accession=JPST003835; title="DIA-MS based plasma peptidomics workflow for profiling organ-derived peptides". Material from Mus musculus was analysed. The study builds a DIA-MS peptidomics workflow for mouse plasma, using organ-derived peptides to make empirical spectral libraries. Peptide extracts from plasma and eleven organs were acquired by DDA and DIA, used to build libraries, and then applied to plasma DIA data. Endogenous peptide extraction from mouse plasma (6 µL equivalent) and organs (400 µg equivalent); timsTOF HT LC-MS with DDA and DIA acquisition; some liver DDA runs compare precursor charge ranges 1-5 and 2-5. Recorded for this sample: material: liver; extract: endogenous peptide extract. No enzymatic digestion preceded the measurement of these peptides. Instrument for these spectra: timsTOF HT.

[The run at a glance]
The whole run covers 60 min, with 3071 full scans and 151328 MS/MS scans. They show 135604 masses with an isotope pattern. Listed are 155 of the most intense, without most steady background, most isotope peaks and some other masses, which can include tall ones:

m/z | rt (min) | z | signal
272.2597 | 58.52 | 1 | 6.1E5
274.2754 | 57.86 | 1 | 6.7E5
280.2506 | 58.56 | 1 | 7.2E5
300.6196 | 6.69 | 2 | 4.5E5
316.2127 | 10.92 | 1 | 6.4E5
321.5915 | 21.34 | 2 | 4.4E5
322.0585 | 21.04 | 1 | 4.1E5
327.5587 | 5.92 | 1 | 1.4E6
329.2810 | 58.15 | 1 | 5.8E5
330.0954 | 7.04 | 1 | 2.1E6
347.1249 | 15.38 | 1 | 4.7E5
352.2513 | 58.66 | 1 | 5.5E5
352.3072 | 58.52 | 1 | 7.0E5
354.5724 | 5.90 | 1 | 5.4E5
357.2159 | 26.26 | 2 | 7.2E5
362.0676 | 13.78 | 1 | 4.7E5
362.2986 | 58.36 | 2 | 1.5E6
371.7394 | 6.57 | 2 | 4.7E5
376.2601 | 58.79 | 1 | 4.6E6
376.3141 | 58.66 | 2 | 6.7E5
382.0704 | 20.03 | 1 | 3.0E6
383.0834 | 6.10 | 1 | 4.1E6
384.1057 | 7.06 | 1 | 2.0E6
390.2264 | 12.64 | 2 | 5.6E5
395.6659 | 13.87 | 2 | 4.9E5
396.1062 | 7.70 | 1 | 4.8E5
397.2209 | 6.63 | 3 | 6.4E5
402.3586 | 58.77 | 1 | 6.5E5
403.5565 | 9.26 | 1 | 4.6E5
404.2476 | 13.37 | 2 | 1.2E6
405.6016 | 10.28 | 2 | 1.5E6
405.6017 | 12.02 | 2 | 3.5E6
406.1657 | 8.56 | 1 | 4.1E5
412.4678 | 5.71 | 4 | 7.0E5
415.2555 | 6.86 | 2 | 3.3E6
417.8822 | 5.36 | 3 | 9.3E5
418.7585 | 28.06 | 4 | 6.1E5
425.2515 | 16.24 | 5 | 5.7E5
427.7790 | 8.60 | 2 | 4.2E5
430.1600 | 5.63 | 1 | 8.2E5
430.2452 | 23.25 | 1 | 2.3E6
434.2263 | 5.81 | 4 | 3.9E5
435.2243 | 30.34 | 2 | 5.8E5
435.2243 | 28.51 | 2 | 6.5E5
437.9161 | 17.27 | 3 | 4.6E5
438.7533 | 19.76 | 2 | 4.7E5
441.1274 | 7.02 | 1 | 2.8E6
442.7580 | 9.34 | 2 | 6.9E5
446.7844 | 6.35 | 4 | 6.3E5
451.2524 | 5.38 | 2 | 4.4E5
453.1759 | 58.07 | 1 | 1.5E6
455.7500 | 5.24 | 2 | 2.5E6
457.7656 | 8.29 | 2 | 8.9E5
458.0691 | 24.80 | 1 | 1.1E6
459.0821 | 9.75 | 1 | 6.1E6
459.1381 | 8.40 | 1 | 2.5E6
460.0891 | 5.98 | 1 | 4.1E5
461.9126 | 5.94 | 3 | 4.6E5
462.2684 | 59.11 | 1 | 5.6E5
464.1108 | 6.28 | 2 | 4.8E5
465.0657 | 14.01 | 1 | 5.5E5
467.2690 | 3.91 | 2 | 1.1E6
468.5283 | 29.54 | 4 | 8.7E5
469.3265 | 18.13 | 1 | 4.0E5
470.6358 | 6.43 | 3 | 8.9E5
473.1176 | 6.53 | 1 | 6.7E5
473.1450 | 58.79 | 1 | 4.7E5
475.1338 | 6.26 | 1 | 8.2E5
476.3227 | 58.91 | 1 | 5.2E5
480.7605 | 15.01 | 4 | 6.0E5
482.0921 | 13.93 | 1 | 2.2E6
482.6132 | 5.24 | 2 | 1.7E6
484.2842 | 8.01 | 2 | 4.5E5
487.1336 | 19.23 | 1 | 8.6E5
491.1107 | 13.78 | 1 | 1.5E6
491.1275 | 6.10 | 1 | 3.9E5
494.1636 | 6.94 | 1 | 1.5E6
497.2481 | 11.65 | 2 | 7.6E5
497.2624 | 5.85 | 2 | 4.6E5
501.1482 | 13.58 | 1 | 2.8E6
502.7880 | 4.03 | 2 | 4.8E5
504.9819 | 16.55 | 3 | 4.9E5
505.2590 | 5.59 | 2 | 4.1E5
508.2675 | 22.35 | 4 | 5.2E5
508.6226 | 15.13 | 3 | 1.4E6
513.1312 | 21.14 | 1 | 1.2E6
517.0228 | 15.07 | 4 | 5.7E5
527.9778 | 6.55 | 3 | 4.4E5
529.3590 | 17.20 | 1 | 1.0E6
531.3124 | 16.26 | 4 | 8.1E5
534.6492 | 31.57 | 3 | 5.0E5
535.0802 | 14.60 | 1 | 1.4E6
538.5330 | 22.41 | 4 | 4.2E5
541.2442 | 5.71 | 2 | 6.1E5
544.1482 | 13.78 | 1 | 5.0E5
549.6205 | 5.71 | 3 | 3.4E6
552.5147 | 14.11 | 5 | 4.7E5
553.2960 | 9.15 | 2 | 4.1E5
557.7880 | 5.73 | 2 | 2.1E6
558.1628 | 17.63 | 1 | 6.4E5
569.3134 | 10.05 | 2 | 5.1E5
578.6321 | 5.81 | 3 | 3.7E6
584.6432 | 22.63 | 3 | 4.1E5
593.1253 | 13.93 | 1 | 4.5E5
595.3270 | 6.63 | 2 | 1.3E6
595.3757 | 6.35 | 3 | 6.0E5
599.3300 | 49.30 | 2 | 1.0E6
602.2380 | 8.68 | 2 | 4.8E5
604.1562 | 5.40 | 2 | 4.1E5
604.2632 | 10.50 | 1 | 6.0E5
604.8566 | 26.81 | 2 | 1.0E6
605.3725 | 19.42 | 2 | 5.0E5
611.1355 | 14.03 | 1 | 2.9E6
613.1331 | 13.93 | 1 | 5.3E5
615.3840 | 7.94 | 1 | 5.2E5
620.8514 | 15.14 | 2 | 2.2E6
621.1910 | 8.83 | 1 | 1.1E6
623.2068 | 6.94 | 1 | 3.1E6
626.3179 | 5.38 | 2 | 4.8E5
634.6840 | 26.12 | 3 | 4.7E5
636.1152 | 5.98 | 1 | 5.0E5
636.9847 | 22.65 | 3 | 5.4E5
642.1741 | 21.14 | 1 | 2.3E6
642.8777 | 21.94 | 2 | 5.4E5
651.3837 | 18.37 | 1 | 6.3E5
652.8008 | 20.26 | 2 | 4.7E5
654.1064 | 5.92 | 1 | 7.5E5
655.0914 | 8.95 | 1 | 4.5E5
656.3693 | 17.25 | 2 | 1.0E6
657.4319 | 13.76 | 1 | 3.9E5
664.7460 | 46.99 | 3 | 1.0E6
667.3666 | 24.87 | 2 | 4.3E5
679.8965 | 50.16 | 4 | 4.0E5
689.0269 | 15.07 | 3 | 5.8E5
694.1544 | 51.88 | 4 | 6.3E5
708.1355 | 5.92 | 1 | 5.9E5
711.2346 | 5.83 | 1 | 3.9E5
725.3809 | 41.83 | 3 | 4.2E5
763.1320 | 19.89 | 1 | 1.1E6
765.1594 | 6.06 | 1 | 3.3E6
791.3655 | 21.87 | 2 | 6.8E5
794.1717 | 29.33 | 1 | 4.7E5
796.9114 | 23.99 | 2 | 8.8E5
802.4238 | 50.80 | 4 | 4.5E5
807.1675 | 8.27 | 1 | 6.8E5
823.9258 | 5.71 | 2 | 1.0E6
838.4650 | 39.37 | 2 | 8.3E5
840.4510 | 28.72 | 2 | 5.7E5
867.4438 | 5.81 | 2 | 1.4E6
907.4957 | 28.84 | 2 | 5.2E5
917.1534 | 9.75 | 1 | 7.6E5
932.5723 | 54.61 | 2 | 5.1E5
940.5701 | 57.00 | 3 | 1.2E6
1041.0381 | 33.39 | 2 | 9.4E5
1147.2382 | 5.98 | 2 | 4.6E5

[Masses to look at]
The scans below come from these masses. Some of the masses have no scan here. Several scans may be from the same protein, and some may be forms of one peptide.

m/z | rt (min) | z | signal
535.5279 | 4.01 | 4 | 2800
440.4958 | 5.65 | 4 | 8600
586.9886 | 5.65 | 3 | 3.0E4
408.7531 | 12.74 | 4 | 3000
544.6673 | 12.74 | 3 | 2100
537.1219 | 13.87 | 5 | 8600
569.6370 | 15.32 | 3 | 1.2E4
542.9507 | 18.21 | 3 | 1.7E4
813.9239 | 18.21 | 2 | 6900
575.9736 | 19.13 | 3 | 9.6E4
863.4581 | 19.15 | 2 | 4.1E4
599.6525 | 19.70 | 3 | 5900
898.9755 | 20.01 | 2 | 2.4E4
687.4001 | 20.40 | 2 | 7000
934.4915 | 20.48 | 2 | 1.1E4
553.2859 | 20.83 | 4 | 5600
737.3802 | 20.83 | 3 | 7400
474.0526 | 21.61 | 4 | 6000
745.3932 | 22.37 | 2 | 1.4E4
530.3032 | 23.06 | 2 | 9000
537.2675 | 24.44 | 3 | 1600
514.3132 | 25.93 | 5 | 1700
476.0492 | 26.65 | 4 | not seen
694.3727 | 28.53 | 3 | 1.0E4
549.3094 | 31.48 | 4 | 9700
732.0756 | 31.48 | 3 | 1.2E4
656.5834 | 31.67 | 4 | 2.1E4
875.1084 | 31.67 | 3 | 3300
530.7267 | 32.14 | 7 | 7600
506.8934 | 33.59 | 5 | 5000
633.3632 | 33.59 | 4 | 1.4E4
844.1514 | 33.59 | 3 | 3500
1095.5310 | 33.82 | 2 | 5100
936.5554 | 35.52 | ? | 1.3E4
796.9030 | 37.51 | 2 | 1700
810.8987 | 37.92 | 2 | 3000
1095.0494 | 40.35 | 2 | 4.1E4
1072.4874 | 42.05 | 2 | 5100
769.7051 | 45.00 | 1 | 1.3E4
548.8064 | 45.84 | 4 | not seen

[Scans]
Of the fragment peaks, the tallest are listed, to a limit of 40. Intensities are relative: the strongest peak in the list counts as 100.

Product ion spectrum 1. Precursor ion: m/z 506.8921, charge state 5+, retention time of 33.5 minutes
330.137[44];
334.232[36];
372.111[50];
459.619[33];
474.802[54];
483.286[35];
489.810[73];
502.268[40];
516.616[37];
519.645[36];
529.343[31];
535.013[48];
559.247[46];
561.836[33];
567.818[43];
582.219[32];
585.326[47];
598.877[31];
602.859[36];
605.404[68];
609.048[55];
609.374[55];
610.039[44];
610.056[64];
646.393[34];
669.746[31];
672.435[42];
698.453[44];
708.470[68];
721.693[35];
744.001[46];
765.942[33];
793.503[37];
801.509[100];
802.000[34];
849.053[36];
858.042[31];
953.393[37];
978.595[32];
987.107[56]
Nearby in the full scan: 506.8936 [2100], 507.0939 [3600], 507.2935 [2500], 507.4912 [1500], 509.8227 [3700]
Marked peaks: y9-H2O^2 = 529.34, b7 = 559.25, y5 = 605.40, y12^2 = 708.47, y13^2 = 744.00, y14^2 = 801.51, y15-H2O^2 = 849.05, y15^2 = 858.04
Putative peptide: ASSGGQAEQLDALVKKDKVVVFLK, probability 90%
Protein: Glutaredoxin-related protein 5, mitochondrial (Glrx5, Q80Y14)

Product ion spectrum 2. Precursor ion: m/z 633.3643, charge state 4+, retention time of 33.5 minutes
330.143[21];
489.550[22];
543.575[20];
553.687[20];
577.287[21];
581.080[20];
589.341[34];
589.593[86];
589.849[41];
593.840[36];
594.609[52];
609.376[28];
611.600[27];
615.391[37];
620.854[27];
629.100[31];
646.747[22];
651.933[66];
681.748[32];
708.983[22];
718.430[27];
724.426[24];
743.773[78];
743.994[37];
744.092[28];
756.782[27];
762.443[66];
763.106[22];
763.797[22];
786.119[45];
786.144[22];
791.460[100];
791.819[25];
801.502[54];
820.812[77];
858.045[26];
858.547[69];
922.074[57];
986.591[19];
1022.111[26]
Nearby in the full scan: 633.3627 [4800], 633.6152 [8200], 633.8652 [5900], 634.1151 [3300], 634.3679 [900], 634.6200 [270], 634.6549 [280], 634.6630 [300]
Same neutral mass as scan 1, in a different charge state and at about the same time. Shared peaks include scan 1's y13^2, y14^2 and y15^2.
Marked peaks: internal SGGQ = 330.14, y22^4 = 593.84, precursor-NH3^4 = 629.10, y11^2 = 651.93, y18^3 = 681.75, y19^3 = 724.43, y13^2 = 743.99, y21^3 = 762.44, y22^3 = 791.46, y14^2 = 801.50, y15^2 = 858.05, y16^2 = 922.07, y17^2 = 986.59, y18^2 = 1022.11
Putative peptide: ASSGGQAEQLDALVKKDKVVVFLK, probability 90%
Protein: Glutaredoxin-related protein 5, mitochondrial (Glrx5, Q80Y14)

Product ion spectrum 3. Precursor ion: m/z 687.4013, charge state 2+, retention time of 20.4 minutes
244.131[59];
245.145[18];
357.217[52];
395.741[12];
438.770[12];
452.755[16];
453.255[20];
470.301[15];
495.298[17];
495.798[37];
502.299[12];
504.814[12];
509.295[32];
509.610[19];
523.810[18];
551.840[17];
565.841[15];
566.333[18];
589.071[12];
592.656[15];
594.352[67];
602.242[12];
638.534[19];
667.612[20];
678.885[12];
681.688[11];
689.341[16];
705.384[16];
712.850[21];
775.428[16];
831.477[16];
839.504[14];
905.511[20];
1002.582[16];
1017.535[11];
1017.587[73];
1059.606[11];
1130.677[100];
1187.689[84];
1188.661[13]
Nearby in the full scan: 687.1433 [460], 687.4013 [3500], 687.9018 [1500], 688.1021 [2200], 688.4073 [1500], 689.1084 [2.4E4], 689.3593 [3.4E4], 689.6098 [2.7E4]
Marked peaks: y3 = 244.13, y4 = 357.22, b8^2 = 452.76, y5 = 470.30, b9^2 = 509.30, b10^2 = 565.84, b11^2 = 594.35, precursor-NH3^2 = 678.89, y8 = 839.50, y9 = 1002.58, b9 = 1017.59, y10 = 1059.61, b10 = 1130.68, b11 = 1187.69
Putative peptide: SVKGYRNVIIGPA, probability 99%
Protein: Protein-glutamine gamma-glutamyltransferase 2 (Tgm2, P21981)

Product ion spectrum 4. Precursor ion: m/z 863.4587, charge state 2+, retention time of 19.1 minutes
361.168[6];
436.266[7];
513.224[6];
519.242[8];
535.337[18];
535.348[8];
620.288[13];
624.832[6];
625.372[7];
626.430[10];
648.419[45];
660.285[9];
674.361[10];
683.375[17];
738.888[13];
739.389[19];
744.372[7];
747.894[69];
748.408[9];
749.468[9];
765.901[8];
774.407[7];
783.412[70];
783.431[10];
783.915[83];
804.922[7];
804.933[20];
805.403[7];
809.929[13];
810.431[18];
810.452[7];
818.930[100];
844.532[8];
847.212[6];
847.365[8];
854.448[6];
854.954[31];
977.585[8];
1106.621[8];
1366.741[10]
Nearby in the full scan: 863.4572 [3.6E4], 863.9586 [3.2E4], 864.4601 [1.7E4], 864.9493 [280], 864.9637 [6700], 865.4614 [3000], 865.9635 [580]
Marked peaks: y4 = 361.17, b4 = 436.27, y6 = 519.24, b5 = 535.34, y7 = 620.29, b6 = 648.42, b13-H2O^2 = 674.36, b13^2 = 683.38, b14-H2O^2 = 738.89, b14-H2O^2 iso1 = 739.39, b14^2 = 747.89, b7 = 749.47, b15-H2O^2 = 774.41, b15^2 = 783.41, b15^2 iso1 = 783.92, y16-H2O^2 = 804.92, y16-NH3^2 = 805.40, b16-H2O^2 = 809.93, b16-H2O^2 iso1 = 810.43, b16^2 = 818.93, b8-H2O = 844.53, precursor-H2O^2 = 854.45, b9 = 977.59, b10 = 1106.62
Putative peptide: VHKAVLTIDETGTEAAA, probability 99%
Protein: Alpha-1-antitrypsin 1-2 (Serpina1b, P22599) (or a close relative)

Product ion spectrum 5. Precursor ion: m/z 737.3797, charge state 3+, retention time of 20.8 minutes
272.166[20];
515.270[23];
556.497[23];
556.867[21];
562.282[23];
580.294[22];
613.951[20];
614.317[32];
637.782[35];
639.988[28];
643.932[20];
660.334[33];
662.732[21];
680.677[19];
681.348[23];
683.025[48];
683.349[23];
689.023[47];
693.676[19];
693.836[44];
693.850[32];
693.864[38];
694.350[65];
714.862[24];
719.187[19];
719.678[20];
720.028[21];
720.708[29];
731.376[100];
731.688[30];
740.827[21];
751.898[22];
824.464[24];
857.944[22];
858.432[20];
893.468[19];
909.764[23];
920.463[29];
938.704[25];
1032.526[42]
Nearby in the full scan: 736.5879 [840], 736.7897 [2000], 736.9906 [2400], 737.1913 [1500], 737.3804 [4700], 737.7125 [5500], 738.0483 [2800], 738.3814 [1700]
Marked peaks: b9^2 = 515.27, y17^3 = 680.68, b12^2 = 693.84, y6-NH3 = 694.35, y12-H2O^2 = 714.86, precursor-H2O^3 = 731.38, y7 = 824.46, b15^2 = 857.94, y15^2 = 920.46, b18^2 = 1032.53
Putative peptide: IGTVHQQQHEDILSKTFTQ, probability 90%
Protein: 2-oxoadipate dehydrogenase complex component E1 (Dhtkd1, A2ATU0)

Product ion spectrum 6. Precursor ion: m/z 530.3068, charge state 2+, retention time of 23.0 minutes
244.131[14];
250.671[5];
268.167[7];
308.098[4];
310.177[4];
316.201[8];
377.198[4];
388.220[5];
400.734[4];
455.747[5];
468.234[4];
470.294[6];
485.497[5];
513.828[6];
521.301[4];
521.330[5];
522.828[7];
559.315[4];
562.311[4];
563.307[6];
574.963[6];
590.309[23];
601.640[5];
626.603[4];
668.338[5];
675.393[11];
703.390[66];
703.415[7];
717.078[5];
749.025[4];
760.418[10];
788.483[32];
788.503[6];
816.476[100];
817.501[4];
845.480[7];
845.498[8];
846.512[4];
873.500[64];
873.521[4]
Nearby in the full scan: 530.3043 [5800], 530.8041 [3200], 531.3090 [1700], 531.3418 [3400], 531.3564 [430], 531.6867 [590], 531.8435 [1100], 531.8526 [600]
Relative to scan 3, the neutral mass is about 314.19 Da lighter. Shared peaks include scan 3's y3 and y5. Moved by the same mass: that scan's b9 to 703.39 (b6 here), b10 to 816.48 (b7 here), b11 to 873.50 (b8 here).
Marked peaks: y3 = 244.13, internal IGP = 268.17, b3 = 377.20, y5 = 470.29, precursor-H2O^2 = 521.30, a5 = 562.31, b5 = 590.31, b6 = 703.39, a7 = 788.48, b7 = 816.48, b8 = 873.50
Putative peptide: GYRNVIIGPA, probability 95%
Protein: Protein-glutamine gamma-glutamyltransferase 2 (Tgm2, P21981)

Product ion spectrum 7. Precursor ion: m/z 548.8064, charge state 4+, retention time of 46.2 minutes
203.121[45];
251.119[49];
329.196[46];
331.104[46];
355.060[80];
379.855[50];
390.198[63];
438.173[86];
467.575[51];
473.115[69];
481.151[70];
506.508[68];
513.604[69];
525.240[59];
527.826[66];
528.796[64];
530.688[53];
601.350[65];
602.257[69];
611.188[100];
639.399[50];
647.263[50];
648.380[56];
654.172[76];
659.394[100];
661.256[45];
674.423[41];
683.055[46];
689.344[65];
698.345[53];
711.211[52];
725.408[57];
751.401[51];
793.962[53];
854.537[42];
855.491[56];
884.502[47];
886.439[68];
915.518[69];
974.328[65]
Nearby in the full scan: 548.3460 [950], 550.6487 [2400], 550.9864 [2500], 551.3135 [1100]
Marked peaks: no assignments
Putative peptide: no peptide assigned

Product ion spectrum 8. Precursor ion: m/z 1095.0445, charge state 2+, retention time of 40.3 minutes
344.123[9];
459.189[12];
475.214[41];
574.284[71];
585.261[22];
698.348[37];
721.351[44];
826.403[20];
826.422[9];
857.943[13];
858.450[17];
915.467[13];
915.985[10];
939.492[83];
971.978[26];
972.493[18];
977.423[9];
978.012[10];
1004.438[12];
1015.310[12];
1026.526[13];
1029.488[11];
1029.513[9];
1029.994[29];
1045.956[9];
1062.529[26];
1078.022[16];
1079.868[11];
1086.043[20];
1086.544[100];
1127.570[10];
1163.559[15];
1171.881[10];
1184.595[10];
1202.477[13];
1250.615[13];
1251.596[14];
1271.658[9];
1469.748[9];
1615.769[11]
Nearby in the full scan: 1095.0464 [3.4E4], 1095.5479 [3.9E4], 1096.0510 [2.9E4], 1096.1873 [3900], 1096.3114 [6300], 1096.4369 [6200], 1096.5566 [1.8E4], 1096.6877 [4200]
Marked peaks: internal NND = 344.12, y4 = 475.21, y5 = 574.28, b5 = 585.26, b6 = 698.35, y6 = 721.35, b7 = 826.40, b16^2 = 857.94, b16^2 iso1 = 858.45, b8 = 939.49, b18^2 = 971.98, b9 = 1026.53, b19^2 = 1029.49, y10 = 1062.53, precursor-H2O^2 = 1086.04, precursor-NH3^2 = 1086.54, b10 = 1127.57, y11 = 1163.56, b11 = 1184.60, y12 = 1250.62
Putative peptide: RPDSELQLSTGNGLFVNNDL, probability 99%
Protein: Alpha-1-antitrypsin 1-2 (Serpina1b, P22599) (or a close relative)

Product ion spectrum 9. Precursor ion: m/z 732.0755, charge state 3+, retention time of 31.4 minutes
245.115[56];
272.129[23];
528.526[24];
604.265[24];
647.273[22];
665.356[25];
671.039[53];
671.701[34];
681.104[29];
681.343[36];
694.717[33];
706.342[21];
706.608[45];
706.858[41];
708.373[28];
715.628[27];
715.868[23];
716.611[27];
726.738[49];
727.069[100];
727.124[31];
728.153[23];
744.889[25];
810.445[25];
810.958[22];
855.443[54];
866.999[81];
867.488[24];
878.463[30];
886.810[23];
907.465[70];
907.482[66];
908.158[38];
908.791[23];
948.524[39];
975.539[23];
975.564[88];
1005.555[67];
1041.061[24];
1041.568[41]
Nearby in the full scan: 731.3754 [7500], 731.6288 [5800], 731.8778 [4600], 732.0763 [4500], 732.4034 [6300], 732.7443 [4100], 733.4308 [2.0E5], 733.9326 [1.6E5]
Marked peaks: y2 = 245.12, y5 = 604.27, y13^2 = 810.45, y14^2 = 867.00, y15^2 = 948.52, b16^2 = 975.56, y16^2 = 1005.56, y17^2 = 1041.06, y17^2 iso1 = 1041.57
Putative peptide: LANYILFKGKWKKPFDPE, probability 90%
Protein: Alpha-1-antitrypsin 1-2 (Serpina1b, P22599) (or a close relative)

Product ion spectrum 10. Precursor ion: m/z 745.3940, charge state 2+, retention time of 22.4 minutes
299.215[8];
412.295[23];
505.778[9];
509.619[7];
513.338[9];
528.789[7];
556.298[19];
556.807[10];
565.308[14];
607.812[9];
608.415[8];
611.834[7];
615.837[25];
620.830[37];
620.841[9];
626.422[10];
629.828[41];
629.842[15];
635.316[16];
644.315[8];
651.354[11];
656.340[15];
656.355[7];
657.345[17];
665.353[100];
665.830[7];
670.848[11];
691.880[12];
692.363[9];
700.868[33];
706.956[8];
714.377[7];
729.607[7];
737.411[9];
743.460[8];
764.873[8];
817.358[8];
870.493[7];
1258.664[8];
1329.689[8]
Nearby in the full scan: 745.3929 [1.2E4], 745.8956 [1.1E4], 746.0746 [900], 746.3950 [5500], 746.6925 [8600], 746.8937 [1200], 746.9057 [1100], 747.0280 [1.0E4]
Relative to scan 4, the neutral mass is about 236.13 Da lighter. Moved by the same mass, divided by the ion's charge: that scan's b6 to 412.30 (b4 here), b7 to 513.34 (b5 here), b10 to 870.49 (b8 here), b13^2 to 565.31 (b11^2 here), b14^2 to 629.83 (b12^2 here).
Marked peaks: b4 = 412.30, b10-H2O^2 = 505.78, b5 = 513.34, b11-H2O^2 = 556.30, b11^2 = 565.31, b6-H2O = 608.42, b12-H2O^2 = 620.83, b6 = 626.42, b12^2 = 629.83, b13-H2O^2 = 656.34, b13^2 = 665.35, b14-NH3^2 = 692.36, b14^2 = 700.87, b8 = 870.49, b12 = 1258.66, b13 = 1329.69
Putative peptide: KAVLTIDETGTEAAA, probability 99%
Protein: Alpha-1-antitrypsin 1-2 (Serpina1b, P22599) (or a close relative)

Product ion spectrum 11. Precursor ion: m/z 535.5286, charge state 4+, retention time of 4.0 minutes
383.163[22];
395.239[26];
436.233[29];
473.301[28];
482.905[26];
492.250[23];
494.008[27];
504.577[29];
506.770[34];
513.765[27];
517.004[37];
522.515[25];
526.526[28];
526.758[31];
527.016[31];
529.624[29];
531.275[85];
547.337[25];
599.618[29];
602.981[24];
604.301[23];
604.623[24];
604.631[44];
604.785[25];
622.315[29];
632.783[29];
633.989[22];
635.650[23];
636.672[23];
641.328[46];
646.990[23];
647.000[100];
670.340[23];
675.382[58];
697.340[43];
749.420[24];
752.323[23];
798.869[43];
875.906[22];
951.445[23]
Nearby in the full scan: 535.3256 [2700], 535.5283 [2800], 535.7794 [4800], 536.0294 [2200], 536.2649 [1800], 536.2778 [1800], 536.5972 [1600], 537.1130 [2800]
Marked peaks: precursor-NH3^4 = 531.28, y17^3 = 604.30, y17^3 iso1 = 604.63, y12^2 = 622.32, y18^3 = 646.99, y6 = 675.38, b13^2 = 697.34, b7-H2O = 749.42, y15^2 = 798.87
Putative peptide: TVKTISHESGEHSAQGKTKN, probability 90%
Protein: Endomucin (Emcn, Q9R0H2)

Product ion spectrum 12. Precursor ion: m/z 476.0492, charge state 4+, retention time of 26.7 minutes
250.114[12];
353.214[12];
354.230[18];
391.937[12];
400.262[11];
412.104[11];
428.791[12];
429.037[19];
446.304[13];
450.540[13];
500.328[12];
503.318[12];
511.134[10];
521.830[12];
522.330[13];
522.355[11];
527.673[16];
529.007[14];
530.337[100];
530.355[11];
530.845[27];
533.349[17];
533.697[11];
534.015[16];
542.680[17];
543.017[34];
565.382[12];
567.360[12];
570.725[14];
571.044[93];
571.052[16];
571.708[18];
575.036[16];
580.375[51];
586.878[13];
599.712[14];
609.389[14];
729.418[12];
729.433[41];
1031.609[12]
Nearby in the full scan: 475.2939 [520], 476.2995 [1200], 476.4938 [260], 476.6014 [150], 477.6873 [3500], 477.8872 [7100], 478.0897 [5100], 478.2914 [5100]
Marked peaks: b8-NH3^2 = 521.83, b8-NH3^2 iso1 = 522.33, b8^2 = 530.34, b13^3 = 542.68, internal PRLSI = 567.36, b14^3 = 580.38, b9^2 = 586.88, b15^3 = 609.39, y7 = 729.42
Putative peptide: RRRLVQIHIPRLSISG, probability 90%
Protein: Alpha-1-antitrypsin 1-2 (Serpina1b, P22599)

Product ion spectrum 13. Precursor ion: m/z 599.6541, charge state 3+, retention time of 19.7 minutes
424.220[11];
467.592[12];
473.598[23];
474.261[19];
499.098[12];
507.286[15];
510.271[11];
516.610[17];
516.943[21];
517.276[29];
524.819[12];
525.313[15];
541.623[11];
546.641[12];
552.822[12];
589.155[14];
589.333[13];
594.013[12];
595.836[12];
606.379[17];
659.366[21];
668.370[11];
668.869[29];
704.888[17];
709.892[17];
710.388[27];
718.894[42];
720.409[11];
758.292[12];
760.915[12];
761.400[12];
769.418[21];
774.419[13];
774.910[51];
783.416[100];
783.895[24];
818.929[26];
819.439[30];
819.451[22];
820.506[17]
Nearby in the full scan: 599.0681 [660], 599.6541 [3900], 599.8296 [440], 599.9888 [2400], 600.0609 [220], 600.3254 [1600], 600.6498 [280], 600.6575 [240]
Relative to scan 4, the neutral mass is about 71.04 Da heavier. Shifted by that mass, divided by the ion's charge: that scan's b5 to 606.38 (b6 here), b7 to 820.51 (b8 here), b13^2 to 718.89 (b14^2 here), b14^2 to 783.42 (b15^2 here), b15^2 to 818.93 (b16^2 here).
Marked peaks: b10^2 = 524.82, b11^2 = 589.33, b6 = 606.38, b13-H2O^2 = 659.37, b13^2 = 668.37, b14-H2O^2 = 709.89, b14-NH3^2 = 710.39, b14^2 = 718.89, b15-H2O^2 = 774.42, b15-NH3^2 = 774.91, b15^2 = 783.42, b16^2 = 818.93, b8 = 820.51
Putative peptide: AVHKAVLTIDETGTEAAA, probability 90%
Protein: Alpha-1-antitrypsin 1-2 (Serpina1b, P22599) (or a close relative)

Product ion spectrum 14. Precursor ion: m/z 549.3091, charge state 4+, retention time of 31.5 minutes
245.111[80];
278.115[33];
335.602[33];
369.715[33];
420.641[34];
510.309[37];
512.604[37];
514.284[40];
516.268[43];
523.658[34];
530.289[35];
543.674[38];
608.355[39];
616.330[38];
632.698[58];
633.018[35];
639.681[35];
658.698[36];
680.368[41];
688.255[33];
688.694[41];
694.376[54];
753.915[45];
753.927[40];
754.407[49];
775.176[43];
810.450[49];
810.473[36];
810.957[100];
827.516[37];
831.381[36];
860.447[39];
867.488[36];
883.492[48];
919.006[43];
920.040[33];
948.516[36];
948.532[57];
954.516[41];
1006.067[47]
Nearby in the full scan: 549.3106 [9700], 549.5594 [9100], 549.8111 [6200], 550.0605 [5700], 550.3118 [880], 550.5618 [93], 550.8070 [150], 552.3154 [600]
The same neutral mass as scan 9, in a different charge state and at about the same time. Shared peaks include scan 9's y2, y13^2 and y15^2.
Marked peaks: y2 = 245.11, y10^2 = 616.33, y11^2 = 680.37, y17^3 = 694.38, y12^2 = 753.92, y13^2 = 810.45, y7 = 860.45, y15^2 = 948.53
Putative peptide: LANYILFKGKWKKPFDPE, probability 90%
Protein: Alpha-1-antitrypsin 1-2 (Serpina1b, P22599) (or a close relative)

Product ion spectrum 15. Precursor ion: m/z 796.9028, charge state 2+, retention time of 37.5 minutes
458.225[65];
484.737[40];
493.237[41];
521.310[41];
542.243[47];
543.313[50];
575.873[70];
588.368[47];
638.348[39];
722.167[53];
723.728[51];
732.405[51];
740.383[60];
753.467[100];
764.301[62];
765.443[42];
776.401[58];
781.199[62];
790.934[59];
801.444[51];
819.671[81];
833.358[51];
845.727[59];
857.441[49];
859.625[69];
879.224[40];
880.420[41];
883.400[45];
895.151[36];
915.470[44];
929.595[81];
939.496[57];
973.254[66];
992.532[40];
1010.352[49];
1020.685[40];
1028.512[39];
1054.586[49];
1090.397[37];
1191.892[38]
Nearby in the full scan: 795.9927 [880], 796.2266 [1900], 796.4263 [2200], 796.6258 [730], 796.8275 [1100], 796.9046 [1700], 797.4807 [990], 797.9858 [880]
Marked peaks: b4 = 458.23, y4 = 493.24
Putative peptide: SELQLSTGNGLFVNN, probability 60%
Protein: Alpha-1-antitrypsin 1-2 (Serpina1b, P22599) (or a close relative), if the peptide is right

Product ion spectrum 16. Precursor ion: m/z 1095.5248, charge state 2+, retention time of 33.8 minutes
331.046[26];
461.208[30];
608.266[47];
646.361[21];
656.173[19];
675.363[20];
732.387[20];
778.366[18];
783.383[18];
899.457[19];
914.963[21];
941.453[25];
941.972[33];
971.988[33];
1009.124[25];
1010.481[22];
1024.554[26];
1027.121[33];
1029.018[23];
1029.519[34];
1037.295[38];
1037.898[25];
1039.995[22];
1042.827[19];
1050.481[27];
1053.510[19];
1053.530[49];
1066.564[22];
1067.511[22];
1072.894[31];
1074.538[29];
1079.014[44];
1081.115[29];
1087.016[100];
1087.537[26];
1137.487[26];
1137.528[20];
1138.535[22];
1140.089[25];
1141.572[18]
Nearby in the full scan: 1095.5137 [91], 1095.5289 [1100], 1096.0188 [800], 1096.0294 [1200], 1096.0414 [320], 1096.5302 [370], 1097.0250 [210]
Marked peaks: y4 = 461.21, y5 = 608.27, y7 = 778.37, b15-NH3^2 = 783.38, b17^2 = 914.96, b18^2 = 971.99, b19^2 = 1029.02, b19^2 iso1 = 1029.52, y10 = 1050.48, b9 = 1053.53, precursor-NH3^2 = 1087.02, y11 = 1137.53, y11 iso1 = 1138.54
Putative peptide: NRPDSELQLSTGNGLFVNND, probability 90%
Protein: Alpha-1-antitrypsin 1-2 (Serpina1b, P22599) (or a close relative)

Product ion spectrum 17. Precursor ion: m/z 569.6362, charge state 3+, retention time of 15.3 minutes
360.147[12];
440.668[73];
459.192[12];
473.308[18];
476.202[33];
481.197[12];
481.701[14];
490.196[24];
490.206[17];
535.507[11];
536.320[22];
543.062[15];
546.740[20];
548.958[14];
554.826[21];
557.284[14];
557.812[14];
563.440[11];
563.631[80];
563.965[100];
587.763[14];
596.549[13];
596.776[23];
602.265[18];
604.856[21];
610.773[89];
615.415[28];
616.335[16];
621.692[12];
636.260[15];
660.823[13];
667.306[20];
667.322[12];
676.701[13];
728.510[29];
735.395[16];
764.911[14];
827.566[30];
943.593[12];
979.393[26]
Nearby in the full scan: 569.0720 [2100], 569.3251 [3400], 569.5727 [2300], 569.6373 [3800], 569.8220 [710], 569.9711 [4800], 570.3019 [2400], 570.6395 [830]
Marked peaks: b7^2 = 440.67, b8-H2O^2 = 481.20, b8-H2O^2 iso1 = 481.70, b8^2 = 490.20, y9^2 = 536.32, b9^2 = 546.74, precursor-H2O^3 = 563.63, precursor-NH3^3 = 563.97, b10-NH3^2 = 602.27, y10^2 = 604.86, b10^2 = 610.77, y5 = 615.42, b5 = 636.26, b11^2 = 667.32, y6 = 728.51, y7 = 827.57, b8 = 979.39
Putative peptide: HTMEHEDVIQIVKK, probability 99%
Protein: Developmentally-regulated GTP-binding protein 2 (Drg2, Q9QXB9)

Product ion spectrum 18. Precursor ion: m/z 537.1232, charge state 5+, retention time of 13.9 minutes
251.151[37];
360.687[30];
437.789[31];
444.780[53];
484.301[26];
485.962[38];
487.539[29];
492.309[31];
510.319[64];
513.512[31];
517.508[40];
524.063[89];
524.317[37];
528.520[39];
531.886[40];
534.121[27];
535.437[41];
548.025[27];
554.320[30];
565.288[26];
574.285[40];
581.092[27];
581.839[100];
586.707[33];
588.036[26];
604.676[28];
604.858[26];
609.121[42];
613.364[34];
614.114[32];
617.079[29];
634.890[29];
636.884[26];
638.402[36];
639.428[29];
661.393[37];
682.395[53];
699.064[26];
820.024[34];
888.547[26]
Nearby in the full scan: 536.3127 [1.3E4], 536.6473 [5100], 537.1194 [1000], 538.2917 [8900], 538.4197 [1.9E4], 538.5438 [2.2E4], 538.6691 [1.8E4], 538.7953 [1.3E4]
Marked peaks: b8^2 = 444.78, b5-H2O = 492.31, b5 = 510.32, b6 = 638.40, b15^2 = 820.02, b8 = 888.55
Putative peptide: ARGPKKHLKRVAAPKHWMLDKLT, probability 60%
Protein: Small ribosomal subunit protein eS4 (Rps4x, P62702), if the peptide is right

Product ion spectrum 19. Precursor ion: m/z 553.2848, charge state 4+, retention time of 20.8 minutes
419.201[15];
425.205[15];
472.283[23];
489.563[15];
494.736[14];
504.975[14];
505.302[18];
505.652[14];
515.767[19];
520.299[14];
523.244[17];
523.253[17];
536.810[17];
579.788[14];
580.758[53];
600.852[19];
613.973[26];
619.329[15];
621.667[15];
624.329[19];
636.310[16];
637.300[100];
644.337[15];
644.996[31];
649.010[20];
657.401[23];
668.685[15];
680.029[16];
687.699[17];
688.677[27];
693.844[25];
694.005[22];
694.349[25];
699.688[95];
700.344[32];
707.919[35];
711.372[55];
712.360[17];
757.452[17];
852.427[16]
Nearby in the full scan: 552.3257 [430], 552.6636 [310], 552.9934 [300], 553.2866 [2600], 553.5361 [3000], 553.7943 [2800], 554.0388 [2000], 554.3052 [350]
Marked peaks: b11^3 = 425.21, b10^2 = 579.79, y15^3 = 613.97, b6-NH3 = 619.33, y5 = 624.33, b11^2 = 637.30, b12^2 = 693.84, y6-NH3 = 694.35, y18^3 = 699.69, y6 = 711.37
Putative peptide: IGTVHQQQHEDILSKTFTQ, probability 90%
Protein: 2-oxoadipate dehydrogenase complex component E1 (Dhtkd1, A2ATU0)

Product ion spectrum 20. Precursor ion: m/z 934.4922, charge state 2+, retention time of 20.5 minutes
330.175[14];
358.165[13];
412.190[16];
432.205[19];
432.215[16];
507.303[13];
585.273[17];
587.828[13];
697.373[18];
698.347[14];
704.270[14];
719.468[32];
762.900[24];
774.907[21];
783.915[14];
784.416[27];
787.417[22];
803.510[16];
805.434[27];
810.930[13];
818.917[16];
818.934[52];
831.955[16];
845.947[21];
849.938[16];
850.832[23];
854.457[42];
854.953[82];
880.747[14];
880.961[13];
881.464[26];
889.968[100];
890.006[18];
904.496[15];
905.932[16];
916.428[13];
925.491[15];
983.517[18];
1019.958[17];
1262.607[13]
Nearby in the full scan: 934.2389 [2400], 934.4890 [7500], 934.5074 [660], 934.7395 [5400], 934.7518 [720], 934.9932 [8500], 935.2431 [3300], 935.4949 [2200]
Relative to scan 4, the neutral mass is about 142.07 Da heavier. Moved by the same mass, divided by the ion's charge: that scan's b14^2 to 818.93 (b16^2 here), b15^2 to 854.46 (b17^2 here), b16^2 to 889.97 (b18^2 here).
Marked peaks: y5 = 432.21, b5 = 507.30, b7 = 719.47, b15-NH3^2 = 774.91, b16^2 = 818.93, b17-NH3^2 = 845.95, b17^2 = 854.46, b17^2 iso1 = 854.95, b18-H2O^2 = 880.96, b18-NH3^2 = 881.46, b18^2 = 889.97, precursor-H2O^2 = 925.49, y13 = 1262.61
Putative peptide: AVHKAVLTIDETGTEAAAA, probability 90%
Protein: Alpha-1-antitrypsin 1-2 (Serpina1b, P22599) (or a close relative)

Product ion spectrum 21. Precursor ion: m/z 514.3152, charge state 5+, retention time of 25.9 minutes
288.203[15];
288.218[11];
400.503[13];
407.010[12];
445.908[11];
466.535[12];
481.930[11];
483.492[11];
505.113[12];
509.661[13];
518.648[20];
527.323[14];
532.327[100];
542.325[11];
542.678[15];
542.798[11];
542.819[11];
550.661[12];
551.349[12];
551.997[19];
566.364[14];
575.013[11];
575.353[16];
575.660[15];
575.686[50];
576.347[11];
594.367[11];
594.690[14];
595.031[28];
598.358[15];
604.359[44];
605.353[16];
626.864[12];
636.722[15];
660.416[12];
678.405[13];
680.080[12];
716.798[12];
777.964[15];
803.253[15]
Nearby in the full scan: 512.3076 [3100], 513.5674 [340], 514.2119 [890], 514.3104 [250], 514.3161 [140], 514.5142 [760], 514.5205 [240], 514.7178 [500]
Marked peaks: y2 = 288.20, b12^3 = 518.65, y4 = 532.33, b8-H2O^2 = 542.80, b14^3 = 575.35, b15^3 = 604.36, y5 = 660.42
Putative peptide: RQMIRNFRKPLIVASPKMLLR, probability 90%
Protein: 2-oxoadipate dehydrogenase complex component E1 (Dhtkd1, A2ATU0)

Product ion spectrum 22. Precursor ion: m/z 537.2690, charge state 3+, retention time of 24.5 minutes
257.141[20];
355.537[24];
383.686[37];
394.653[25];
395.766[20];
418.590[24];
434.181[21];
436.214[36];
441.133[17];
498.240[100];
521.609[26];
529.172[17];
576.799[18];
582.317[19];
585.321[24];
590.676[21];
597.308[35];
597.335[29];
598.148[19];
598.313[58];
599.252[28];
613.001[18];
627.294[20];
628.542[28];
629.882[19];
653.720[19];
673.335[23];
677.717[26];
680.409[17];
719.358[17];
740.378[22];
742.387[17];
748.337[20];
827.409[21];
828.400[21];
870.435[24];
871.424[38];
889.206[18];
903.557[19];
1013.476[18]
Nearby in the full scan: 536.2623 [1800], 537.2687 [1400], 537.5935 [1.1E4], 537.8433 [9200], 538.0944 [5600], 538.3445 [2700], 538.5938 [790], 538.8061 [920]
Marked peaks: y6-NH3^2 = 383.69, y4 = 498.24, y5 = 597.31, b5 = 627.29, b12-NH3^2 = 719.36, b6 = 740.38, b7 = 827.41, y7 = 870.44, b8 = 1013.48
Putative peptide: HQPTYLSWVEGRH, probability 90%
Protein: Peroxisomal ATPase PEX1 (Pex1, Q5BL07)

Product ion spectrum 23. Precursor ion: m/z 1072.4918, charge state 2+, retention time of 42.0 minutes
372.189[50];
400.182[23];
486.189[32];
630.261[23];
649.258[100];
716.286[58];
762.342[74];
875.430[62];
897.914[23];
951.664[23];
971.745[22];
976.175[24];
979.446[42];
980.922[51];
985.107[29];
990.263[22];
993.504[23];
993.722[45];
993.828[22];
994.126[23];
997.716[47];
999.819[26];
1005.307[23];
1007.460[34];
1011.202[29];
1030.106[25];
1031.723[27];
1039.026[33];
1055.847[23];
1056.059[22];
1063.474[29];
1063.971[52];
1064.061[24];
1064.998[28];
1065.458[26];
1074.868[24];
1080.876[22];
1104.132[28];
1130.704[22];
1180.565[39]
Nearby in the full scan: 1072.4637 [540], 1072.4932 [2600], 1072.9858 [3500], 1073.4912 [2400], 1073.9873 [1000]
Marked peaks: a4 = 372.19, b4 = 400.18, y4 = 486.19, y5 = 649.26, b7 = 716.29, y6 = 762.34, y7 = 875.43, y17^2 = 979.45, precursor-H2O^2 = 1063.47, precursor-NH3^2 = 1063.97, b10 = 1065.46, y10 = 1180.57
Putative peptide: ADNVNDSTFTGFLLYHDTN, probability 99%
Protein: Adiponectin (Adipoq, Q60994)

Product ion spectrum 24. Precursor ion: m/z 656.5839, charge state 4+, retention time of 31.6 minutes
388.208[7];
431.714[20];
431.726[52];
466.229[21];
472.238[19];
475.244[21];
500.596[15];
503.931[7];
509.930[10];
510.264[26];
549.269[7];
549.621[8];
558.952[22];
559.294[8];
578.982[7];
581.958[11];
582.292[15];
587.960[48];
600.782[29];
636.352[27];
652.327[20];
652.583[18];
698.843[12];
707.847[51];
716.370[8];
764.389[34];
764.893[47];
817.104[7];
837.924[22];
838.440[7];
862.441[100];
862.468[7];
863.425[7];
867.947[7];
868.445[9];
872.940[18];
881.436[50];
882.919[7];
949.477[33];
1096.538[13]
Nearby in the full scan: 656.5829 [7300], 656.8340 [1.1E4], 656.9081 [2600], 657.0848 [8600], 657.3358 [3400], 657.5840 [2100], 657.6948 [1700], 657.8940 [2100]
Marked peaks: y7^2 = 431.73, b13^3 = 472.24, y8^2 = 475.24, b14^3 = 509.93, b15^3 = 558.95, b16^3 = 587.96, b11^2 = 600.78, y5 = 636.35, precursor-NH3^4 = 652.33, precursor-NH3^4 iso1 = 652.58, b13-H2O^2 = 698.84, b13^2 = 707.85, b14^2 = 764.39, b14^2 iso1 = 764.89, b15^2 = 837.92, y7 = 862.44, b16-NH3^2 = 872.94, b16^2 = 881.44, y8 = 949.48, y9 = 1096.54
Putative peptide: (ac)-SRGSSAGFDRHITIFSPEGRLYQ, probability 90%
Protein: Proteasome subunit alpha type-6 (Psma6, Q9QUM9)

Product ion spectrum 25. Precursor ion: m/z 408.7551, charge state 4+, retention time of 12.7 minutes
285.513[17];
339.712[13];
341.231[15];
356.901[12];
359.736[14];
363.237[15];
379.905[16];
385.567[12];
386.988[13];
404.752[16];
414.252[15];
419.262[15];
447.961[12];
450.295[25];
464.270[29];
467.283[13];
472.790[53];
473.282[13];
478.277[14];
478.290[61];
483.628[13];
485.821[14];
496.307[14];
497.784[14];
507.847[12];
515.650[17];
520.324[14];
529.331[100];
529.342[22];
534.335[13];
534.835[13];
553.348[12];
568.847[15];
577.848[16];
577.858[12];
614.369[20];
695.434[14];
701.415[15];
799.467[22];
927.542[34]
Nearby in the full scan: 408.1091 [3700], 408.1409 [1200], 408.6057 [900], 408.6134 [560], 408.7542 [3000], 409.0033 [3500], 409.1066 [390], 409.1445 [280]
Marked peaks: b3 = 341.23, a4 = 450.30, y8-NH3^2 = 464.27, y8^2 = 472.79, b4 = 478.29, y9-H2O^2 = 520.32, y9^2 = 529.33, y10-H2O^2 = 568.85, y10^2 = 577.86, b7-NH3 = 799.47, y8-NH3 = 927.54
Putative peptide: ALRHPIQVSRRLVS, probability 90%
Protein: ATPase family AAA domain-containing protein 3A (Atad3a, Q925I1)

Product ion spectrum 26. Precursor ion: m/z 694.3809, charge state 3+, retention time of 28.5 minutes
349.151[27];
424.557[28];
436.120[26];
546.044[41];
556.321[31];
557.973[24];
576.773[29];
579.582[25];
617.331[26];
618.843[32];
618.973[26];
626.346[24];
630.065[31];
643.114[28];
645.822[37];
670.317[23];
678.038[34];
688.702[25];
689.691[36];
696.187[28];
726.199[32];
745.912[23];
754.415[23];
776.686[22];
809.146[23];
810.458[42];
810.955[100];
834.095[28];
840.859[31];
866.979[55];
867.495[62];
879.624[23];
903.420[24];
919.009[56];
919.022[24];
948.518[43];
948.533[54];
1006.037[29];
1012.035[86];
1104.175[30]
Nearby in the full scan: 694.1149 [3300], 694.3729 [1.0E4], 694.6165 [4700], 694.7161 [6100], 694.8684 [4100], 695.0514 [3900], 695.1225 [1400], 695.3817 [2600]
Compared with scan 9, the neutral mass is about 113.08 Da lighter. Shared peaks include scan 9's y13^2, y14^2 and y15^2. Moved by the same mass, divided by the ion's charge: that scan's b16^2 to 919.01 (b15^2 here).
Marked peaks: b3 = 349.15, precursor-NH3^3 = 688.70, y13^2 = 810.46, y14^2 = 866.98, b15^2 = 919.01, y15^2 = 948.52
Putative peptide: ANYILFKGKWKKPFDPE, probability 90%
Protein: Alpha-1-antitrypsin 1-2 (Serpina1b, P22599) (or a close relative)

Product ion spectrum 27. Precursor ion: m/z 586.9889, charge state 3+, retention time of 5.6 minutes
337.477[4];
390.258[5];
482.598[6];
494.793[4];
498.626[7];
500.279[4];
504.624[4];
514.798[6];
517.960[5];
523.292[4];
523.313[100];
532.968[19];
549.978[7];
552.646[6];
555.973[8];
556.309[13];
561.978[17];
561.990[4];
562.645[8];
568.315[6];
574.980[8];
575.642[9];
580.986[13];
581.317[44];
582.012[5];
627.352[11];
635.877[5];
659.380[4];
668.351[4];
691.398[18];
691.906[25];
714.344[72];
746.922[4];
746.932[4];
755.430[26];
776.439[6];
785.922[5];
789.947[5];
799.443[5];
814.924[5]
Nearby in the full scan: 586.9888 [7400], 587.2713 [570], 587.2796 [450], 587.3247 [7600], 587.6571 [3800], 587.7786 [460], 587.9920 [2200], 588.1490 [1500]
Marked peaks: y13^3 = 482.60, y10-NH3^2 = 514.80, y10^2 = 523.31, b9^2 = 556.31, precursor-H2O^3 = 580.99, precursor-NH3^3 = 581.32, b11^2 = 627.35, b12^2 = 691.40, b12^2 iso1 = 691.91, b6 = 714.34, b13-NH3^2 = 746.92, b13^2 = 755.43, b14-H2O^2 = 789.95, y15-NH3^2 = 814.92
Putative peptide: IAEERDKRLAAKQSSG, probability 90%
Protein: Small ribosomal subunit protein eS4 (Rps4x, P62702)

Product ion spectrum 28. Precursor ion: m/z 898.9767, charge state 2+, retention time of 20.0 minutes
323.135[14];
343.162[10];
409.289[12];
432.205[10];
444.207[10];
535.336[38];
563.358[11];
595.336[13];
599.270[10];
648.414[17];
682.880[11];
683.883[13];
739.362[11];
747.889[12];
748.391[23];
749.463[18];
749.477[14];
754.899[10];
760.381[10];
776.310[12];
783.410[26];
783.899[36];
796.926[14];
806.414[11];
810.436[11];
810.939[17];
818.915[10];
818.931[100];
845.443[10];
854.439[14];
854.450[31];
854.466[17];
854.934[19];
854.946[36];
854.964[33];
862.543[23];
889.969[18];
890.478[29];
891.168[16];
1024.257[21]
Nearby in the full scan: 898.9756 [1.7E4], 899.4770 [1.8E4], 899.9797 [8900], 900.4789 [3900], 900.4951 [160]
Against scan 20, this peptide measures about 71.03 Da lighter. The peaks in common include scan 20's y5. Shifted by that mass, divided by the ion's charge: scan 20's b16^2 to 783.41 (b15^2 here), b17^2 to 818.93 (b16^2 here), b18^2 to 854.45 (b17^2 here).
Marked peaks: internal EAAA = 343.16, y5 = 432.21, b5 = 535.34, b11-H2O^2 = 595.34, b6 = 648.41, b14^2 = 747.89, b7 = 749.46, b15^2 = 783.41, b16^2 = 818.93, b17-H2O^2 = 845.44, b17^2 = 854.45, b17^2 iso1 = 854.95, b8 = 862.54, precursor-H2O^2 = 889.97, precursor-H2O^2 iso1 = 890.48
Putative peptide: VHKAVLTIDETGTEAAAA, probability 99%
Protein: Alpha-1-antitrypsin 1-2 (Serpina1b, P22599) (or a close relative)

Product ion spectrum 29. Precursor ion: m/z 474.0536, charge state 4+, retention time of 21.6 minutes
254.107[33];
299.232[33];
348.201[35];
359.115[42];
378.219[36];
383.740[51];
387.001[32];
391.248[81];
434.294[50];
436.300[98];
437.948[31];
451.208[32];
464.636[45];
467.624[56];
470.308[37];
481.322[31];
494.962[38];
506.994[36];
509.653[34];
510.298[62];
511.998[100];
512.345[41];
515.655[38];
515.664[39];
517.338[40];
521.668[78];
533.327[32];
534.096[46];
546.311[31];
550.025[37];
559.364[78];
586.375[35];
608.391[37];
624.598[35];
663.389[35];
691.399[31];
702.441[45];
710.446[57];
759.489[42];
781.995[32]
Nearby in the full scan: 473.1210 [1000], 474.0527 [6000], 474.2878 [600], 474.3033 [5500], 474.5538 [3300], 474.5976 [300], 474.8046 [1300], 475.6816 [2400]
Marked peaks: b7^2 = 436.30
Putative peptide: KVRKIFVGTKGIPHLVT, probability 60%
Protein: Small ribosomal subunit protein eS4 (Rps4x, P62702), if the peptide is right

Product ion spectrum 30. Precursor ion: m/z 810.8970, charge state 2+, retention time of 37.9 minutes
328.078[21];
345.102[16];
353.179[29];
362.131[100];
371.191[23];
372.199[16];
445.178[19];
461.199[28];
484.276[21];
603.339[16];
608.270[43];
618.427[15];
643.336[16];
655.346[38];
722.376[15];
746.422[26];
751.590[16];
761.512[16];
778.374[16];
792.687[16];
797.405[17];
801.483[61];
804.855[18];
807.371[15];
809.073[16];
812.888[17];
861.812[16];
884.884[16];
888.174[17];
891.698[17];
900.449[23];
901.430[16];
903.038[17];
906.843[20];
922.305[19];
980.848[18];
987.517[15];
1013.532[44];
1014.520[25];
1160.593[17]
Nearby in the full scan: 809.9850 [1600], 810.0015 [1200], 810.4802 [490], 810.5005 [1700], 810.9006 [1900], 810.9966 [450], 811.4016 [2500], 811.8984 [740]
Compared with scan 16, the neutral mass is about 569.26 Da lighter. Shared peaks include scan 16's y4, y5 and y7. Shifted by that mass: scan 16's b9 to 484.28 (b4 here).
Marked peaks: y3-NH3 = 345.10, b3-H2O = 353.18, y3 = 362.13, b3 = 371.19, y4 = 461.20, b4 = 484.28, y5 = 608.27, y7 = 778.37, b9 = 900.45, b10 = 1013.53, b11 = 1160.59
Putative peptide: ELQLSTGNGLFVNND, probability 99%
Protein: Alpha-1-antitrypsin 1-2 (Serpina1b, P22599) (or a close relative)

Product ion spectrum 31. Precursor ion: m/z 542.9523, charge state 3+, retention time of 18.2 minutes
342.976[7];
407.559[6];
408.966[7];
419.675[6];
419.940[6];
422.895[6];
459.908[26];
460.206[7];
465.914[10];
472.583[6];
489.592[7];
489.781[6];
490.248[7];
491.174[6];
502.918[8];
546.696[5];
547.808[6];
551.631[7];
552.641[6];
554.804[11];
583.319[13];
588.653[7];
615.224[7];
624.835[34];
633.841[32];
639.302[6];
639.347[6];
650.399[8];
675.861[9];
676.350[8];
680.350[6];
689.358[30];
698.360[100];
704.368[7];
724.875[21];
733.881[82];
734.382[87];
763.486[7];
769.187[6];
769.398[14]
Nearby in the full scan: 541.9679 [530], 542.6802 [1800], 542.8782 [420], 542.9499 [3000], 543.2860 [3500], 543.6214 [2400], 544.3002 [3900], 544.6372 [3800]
Relative to scan 4, the neutral mass is about 99.07 Da lighter. Shifted by that mass, divided by the ion's charge: that scan's b7 to 650.40 (b6 here), b13^2 to 633.84 (b12^2 here), b14^2 to 698.36 (b13^2 here), b15^2 to 733.88 (b14^2 here), b16^2 to 769.40 (b15^2 here).
Marked peaks: b10^2 = 554.80, b11^2 = 583.32, b12-H2O^2 = 624.84, b12^2 = 633.84, b6 = 650.40, b13-H2O^2 = 689.36, b13^2 = 698.36, b14-H2O^2 = 724.88, b14^2 = 733.88, b14^2 iso1 = 734.38, b7 = 763.49, b15^2 = 769.40
Putative peptide: HKAVLTIDETGTEAAA, probability 99%
Protein: Alpha-1-antitrypsin 1-2 (Serpina1b, P22599) (or a close relative)

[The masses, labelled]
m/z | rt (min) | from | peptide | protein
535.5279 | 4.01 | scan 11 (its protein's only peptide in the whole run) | TVKTISHESGEHSAQGKTKN | Emcn (rests on one peptide)
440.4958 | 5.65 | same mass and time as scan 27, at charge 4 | IAEERDKRLAAKQSSG | Rps4x
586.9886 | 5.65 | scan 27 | IAEERDKRLAAKQSSG | Rps4x
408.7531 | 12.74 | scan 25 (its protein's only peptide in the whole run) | ALRHPIQVSRRLVS | Atad3a (rests on one peptide)
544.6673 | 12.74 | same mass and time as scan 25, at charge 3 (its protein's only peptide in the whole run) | ALRHPIQVSRRLVS | Atad3a (rests on one peptide)
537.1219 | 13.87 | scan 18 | ARGPKKHLKRVAAPKHWMLDKLT (uncertain) | Rps4x, if the peptide is right
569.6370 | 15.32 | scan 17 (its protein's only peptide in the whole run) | HTMEHEDVIQIVKK | Drg2 (rests on one peptide)
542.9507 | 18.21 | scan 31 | HKAVLTIDETGTEAAA | Serpina1b (or a close relative)
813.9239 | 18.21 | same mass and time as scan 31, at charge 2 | HKAVLTIDETGTEAAA | Serpina1b (or a close relative)
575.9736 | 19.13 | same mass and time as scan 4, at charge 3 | VHKAVLTIDETGTEAAA | Serpina1b (or a close relative)
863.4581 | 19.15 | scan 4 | VHKAVLTIDETGTEAAA | Serpina1b (or a close relative)
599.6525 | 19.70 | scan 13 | AVHKAVLTIDETGTEAAA | Serpina1b (or a close relative)
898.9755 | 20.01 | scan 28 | VHKAVLTIDETGTEAAAA | Serpina1b (or a close relative)
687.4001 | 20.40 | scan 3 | SVKGYRNVIIGPA | Tgm2
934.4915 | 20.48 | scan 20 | AVHKAVLTIDETGTEAAAA | Serpina1b (or a close relative)
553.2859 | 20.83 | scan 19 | IGTVHQQQHEDILSKTFTQ | Dhtkd1
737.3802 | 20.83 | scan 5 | IGTVHQQQHEDILSKTFTQ | Dhtkd1
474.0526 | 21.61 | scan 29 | KVRKIFVGTKGIPHLVT (uncertain) | Rps4x, if the peptide is right
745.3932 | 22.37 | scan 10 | KAVLTIDETGTEAAA | Serpina1b (or a close relative)
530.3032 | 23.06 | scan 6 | GYRNVIIGPA | Tgm2
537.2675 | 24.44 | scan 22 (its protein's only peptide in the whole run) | HQPTYLSWVEGRH | Pex1 (rests on one peptide)
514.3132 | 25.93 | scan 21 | RQMIRNFRKPLIVASPKMLLR | Dhtkd1
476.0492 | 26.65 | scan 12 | RRRLVQIHIPRLSISG | Serpina1b
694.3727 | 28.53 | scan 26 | ANYILFKGKWKKPFDPE | Serpina1b (or a close relative)
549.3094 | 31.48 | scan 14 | LANYILFKGKWKKPFDPE | Serpina1b (or a close relative)
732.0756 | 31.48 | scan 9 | LANYILFKGKWKKPFDPE | Serpina1b (or a close relative)
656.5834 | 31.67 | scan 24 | (ac)-SRGSSAGFDRHITIFSPEGRLYQ | Psma6
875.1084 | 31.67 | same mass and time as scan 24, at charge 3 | (ac)-SRGSSAGFDRHITIFSPEGRLYQ | Psma6
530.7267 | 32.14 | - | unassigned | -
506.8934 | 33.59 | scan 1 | ASSGGQAEQLDALVKKDKVVVFLK | Glrx5
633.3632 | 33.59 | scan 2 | ASSGGQAEQLDALVKKDKVVVFLK | Glrx5
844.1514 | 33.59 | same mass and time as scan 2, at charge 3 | ASSGGQAEQLDALVKKDKVVVFLK | Glrx5
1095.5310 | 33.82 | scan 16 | NRPDSELQLSTGNGLFVNND | Serpina1b (or a close relative)
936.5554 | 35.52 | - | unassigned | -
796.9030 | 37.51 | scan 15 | SELQLSTGNGLFVNN (uncertain) | Serpina1b (or a close relative), if the peptide is right
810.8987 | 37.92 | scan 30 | ELQLSTGNGLFVNND | Serpina1b (or a close relative)
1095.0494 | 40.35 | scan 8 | RPDSELQLSTGNGLFVNNDL | Serpina1b (or a close relative)
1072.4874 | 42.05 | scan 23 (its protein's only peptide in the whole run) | ADNVNDSTFTGFLLYHDTN | Adipoq (rests on one peptide)
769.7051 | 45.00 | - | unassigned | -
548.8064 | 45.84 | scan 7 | unassigned | -

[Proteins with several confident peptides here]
- Scans 3 and 6: 2 peptides of Protein-glutamine gamma-glutamyltransferase 2 (Tgm2, P21981). These scans cover residues 674-686 of its 686 residues.
- Scans 4, 8, 9, 10, 12, 13, 14, 16, 20, 26, 28, 30 and 31: 12 peptides of Alpha-1-antitrypsin 1-2 (Serpina1b, P22599). These scans cover residues 122-142, 202-219, 298-313 and 351-369 of its 413 residues. 11 of the peptides could also come from a close relative. Scan 15 may belong here too.
- Scans 5, 19 and 21: 2 peptides of 2-oxoadipate dehydrogenase complex component E1 (Dhtkd1, A2ATU0). These scans cover residues 752-772 and 903-921 of its 921 residues.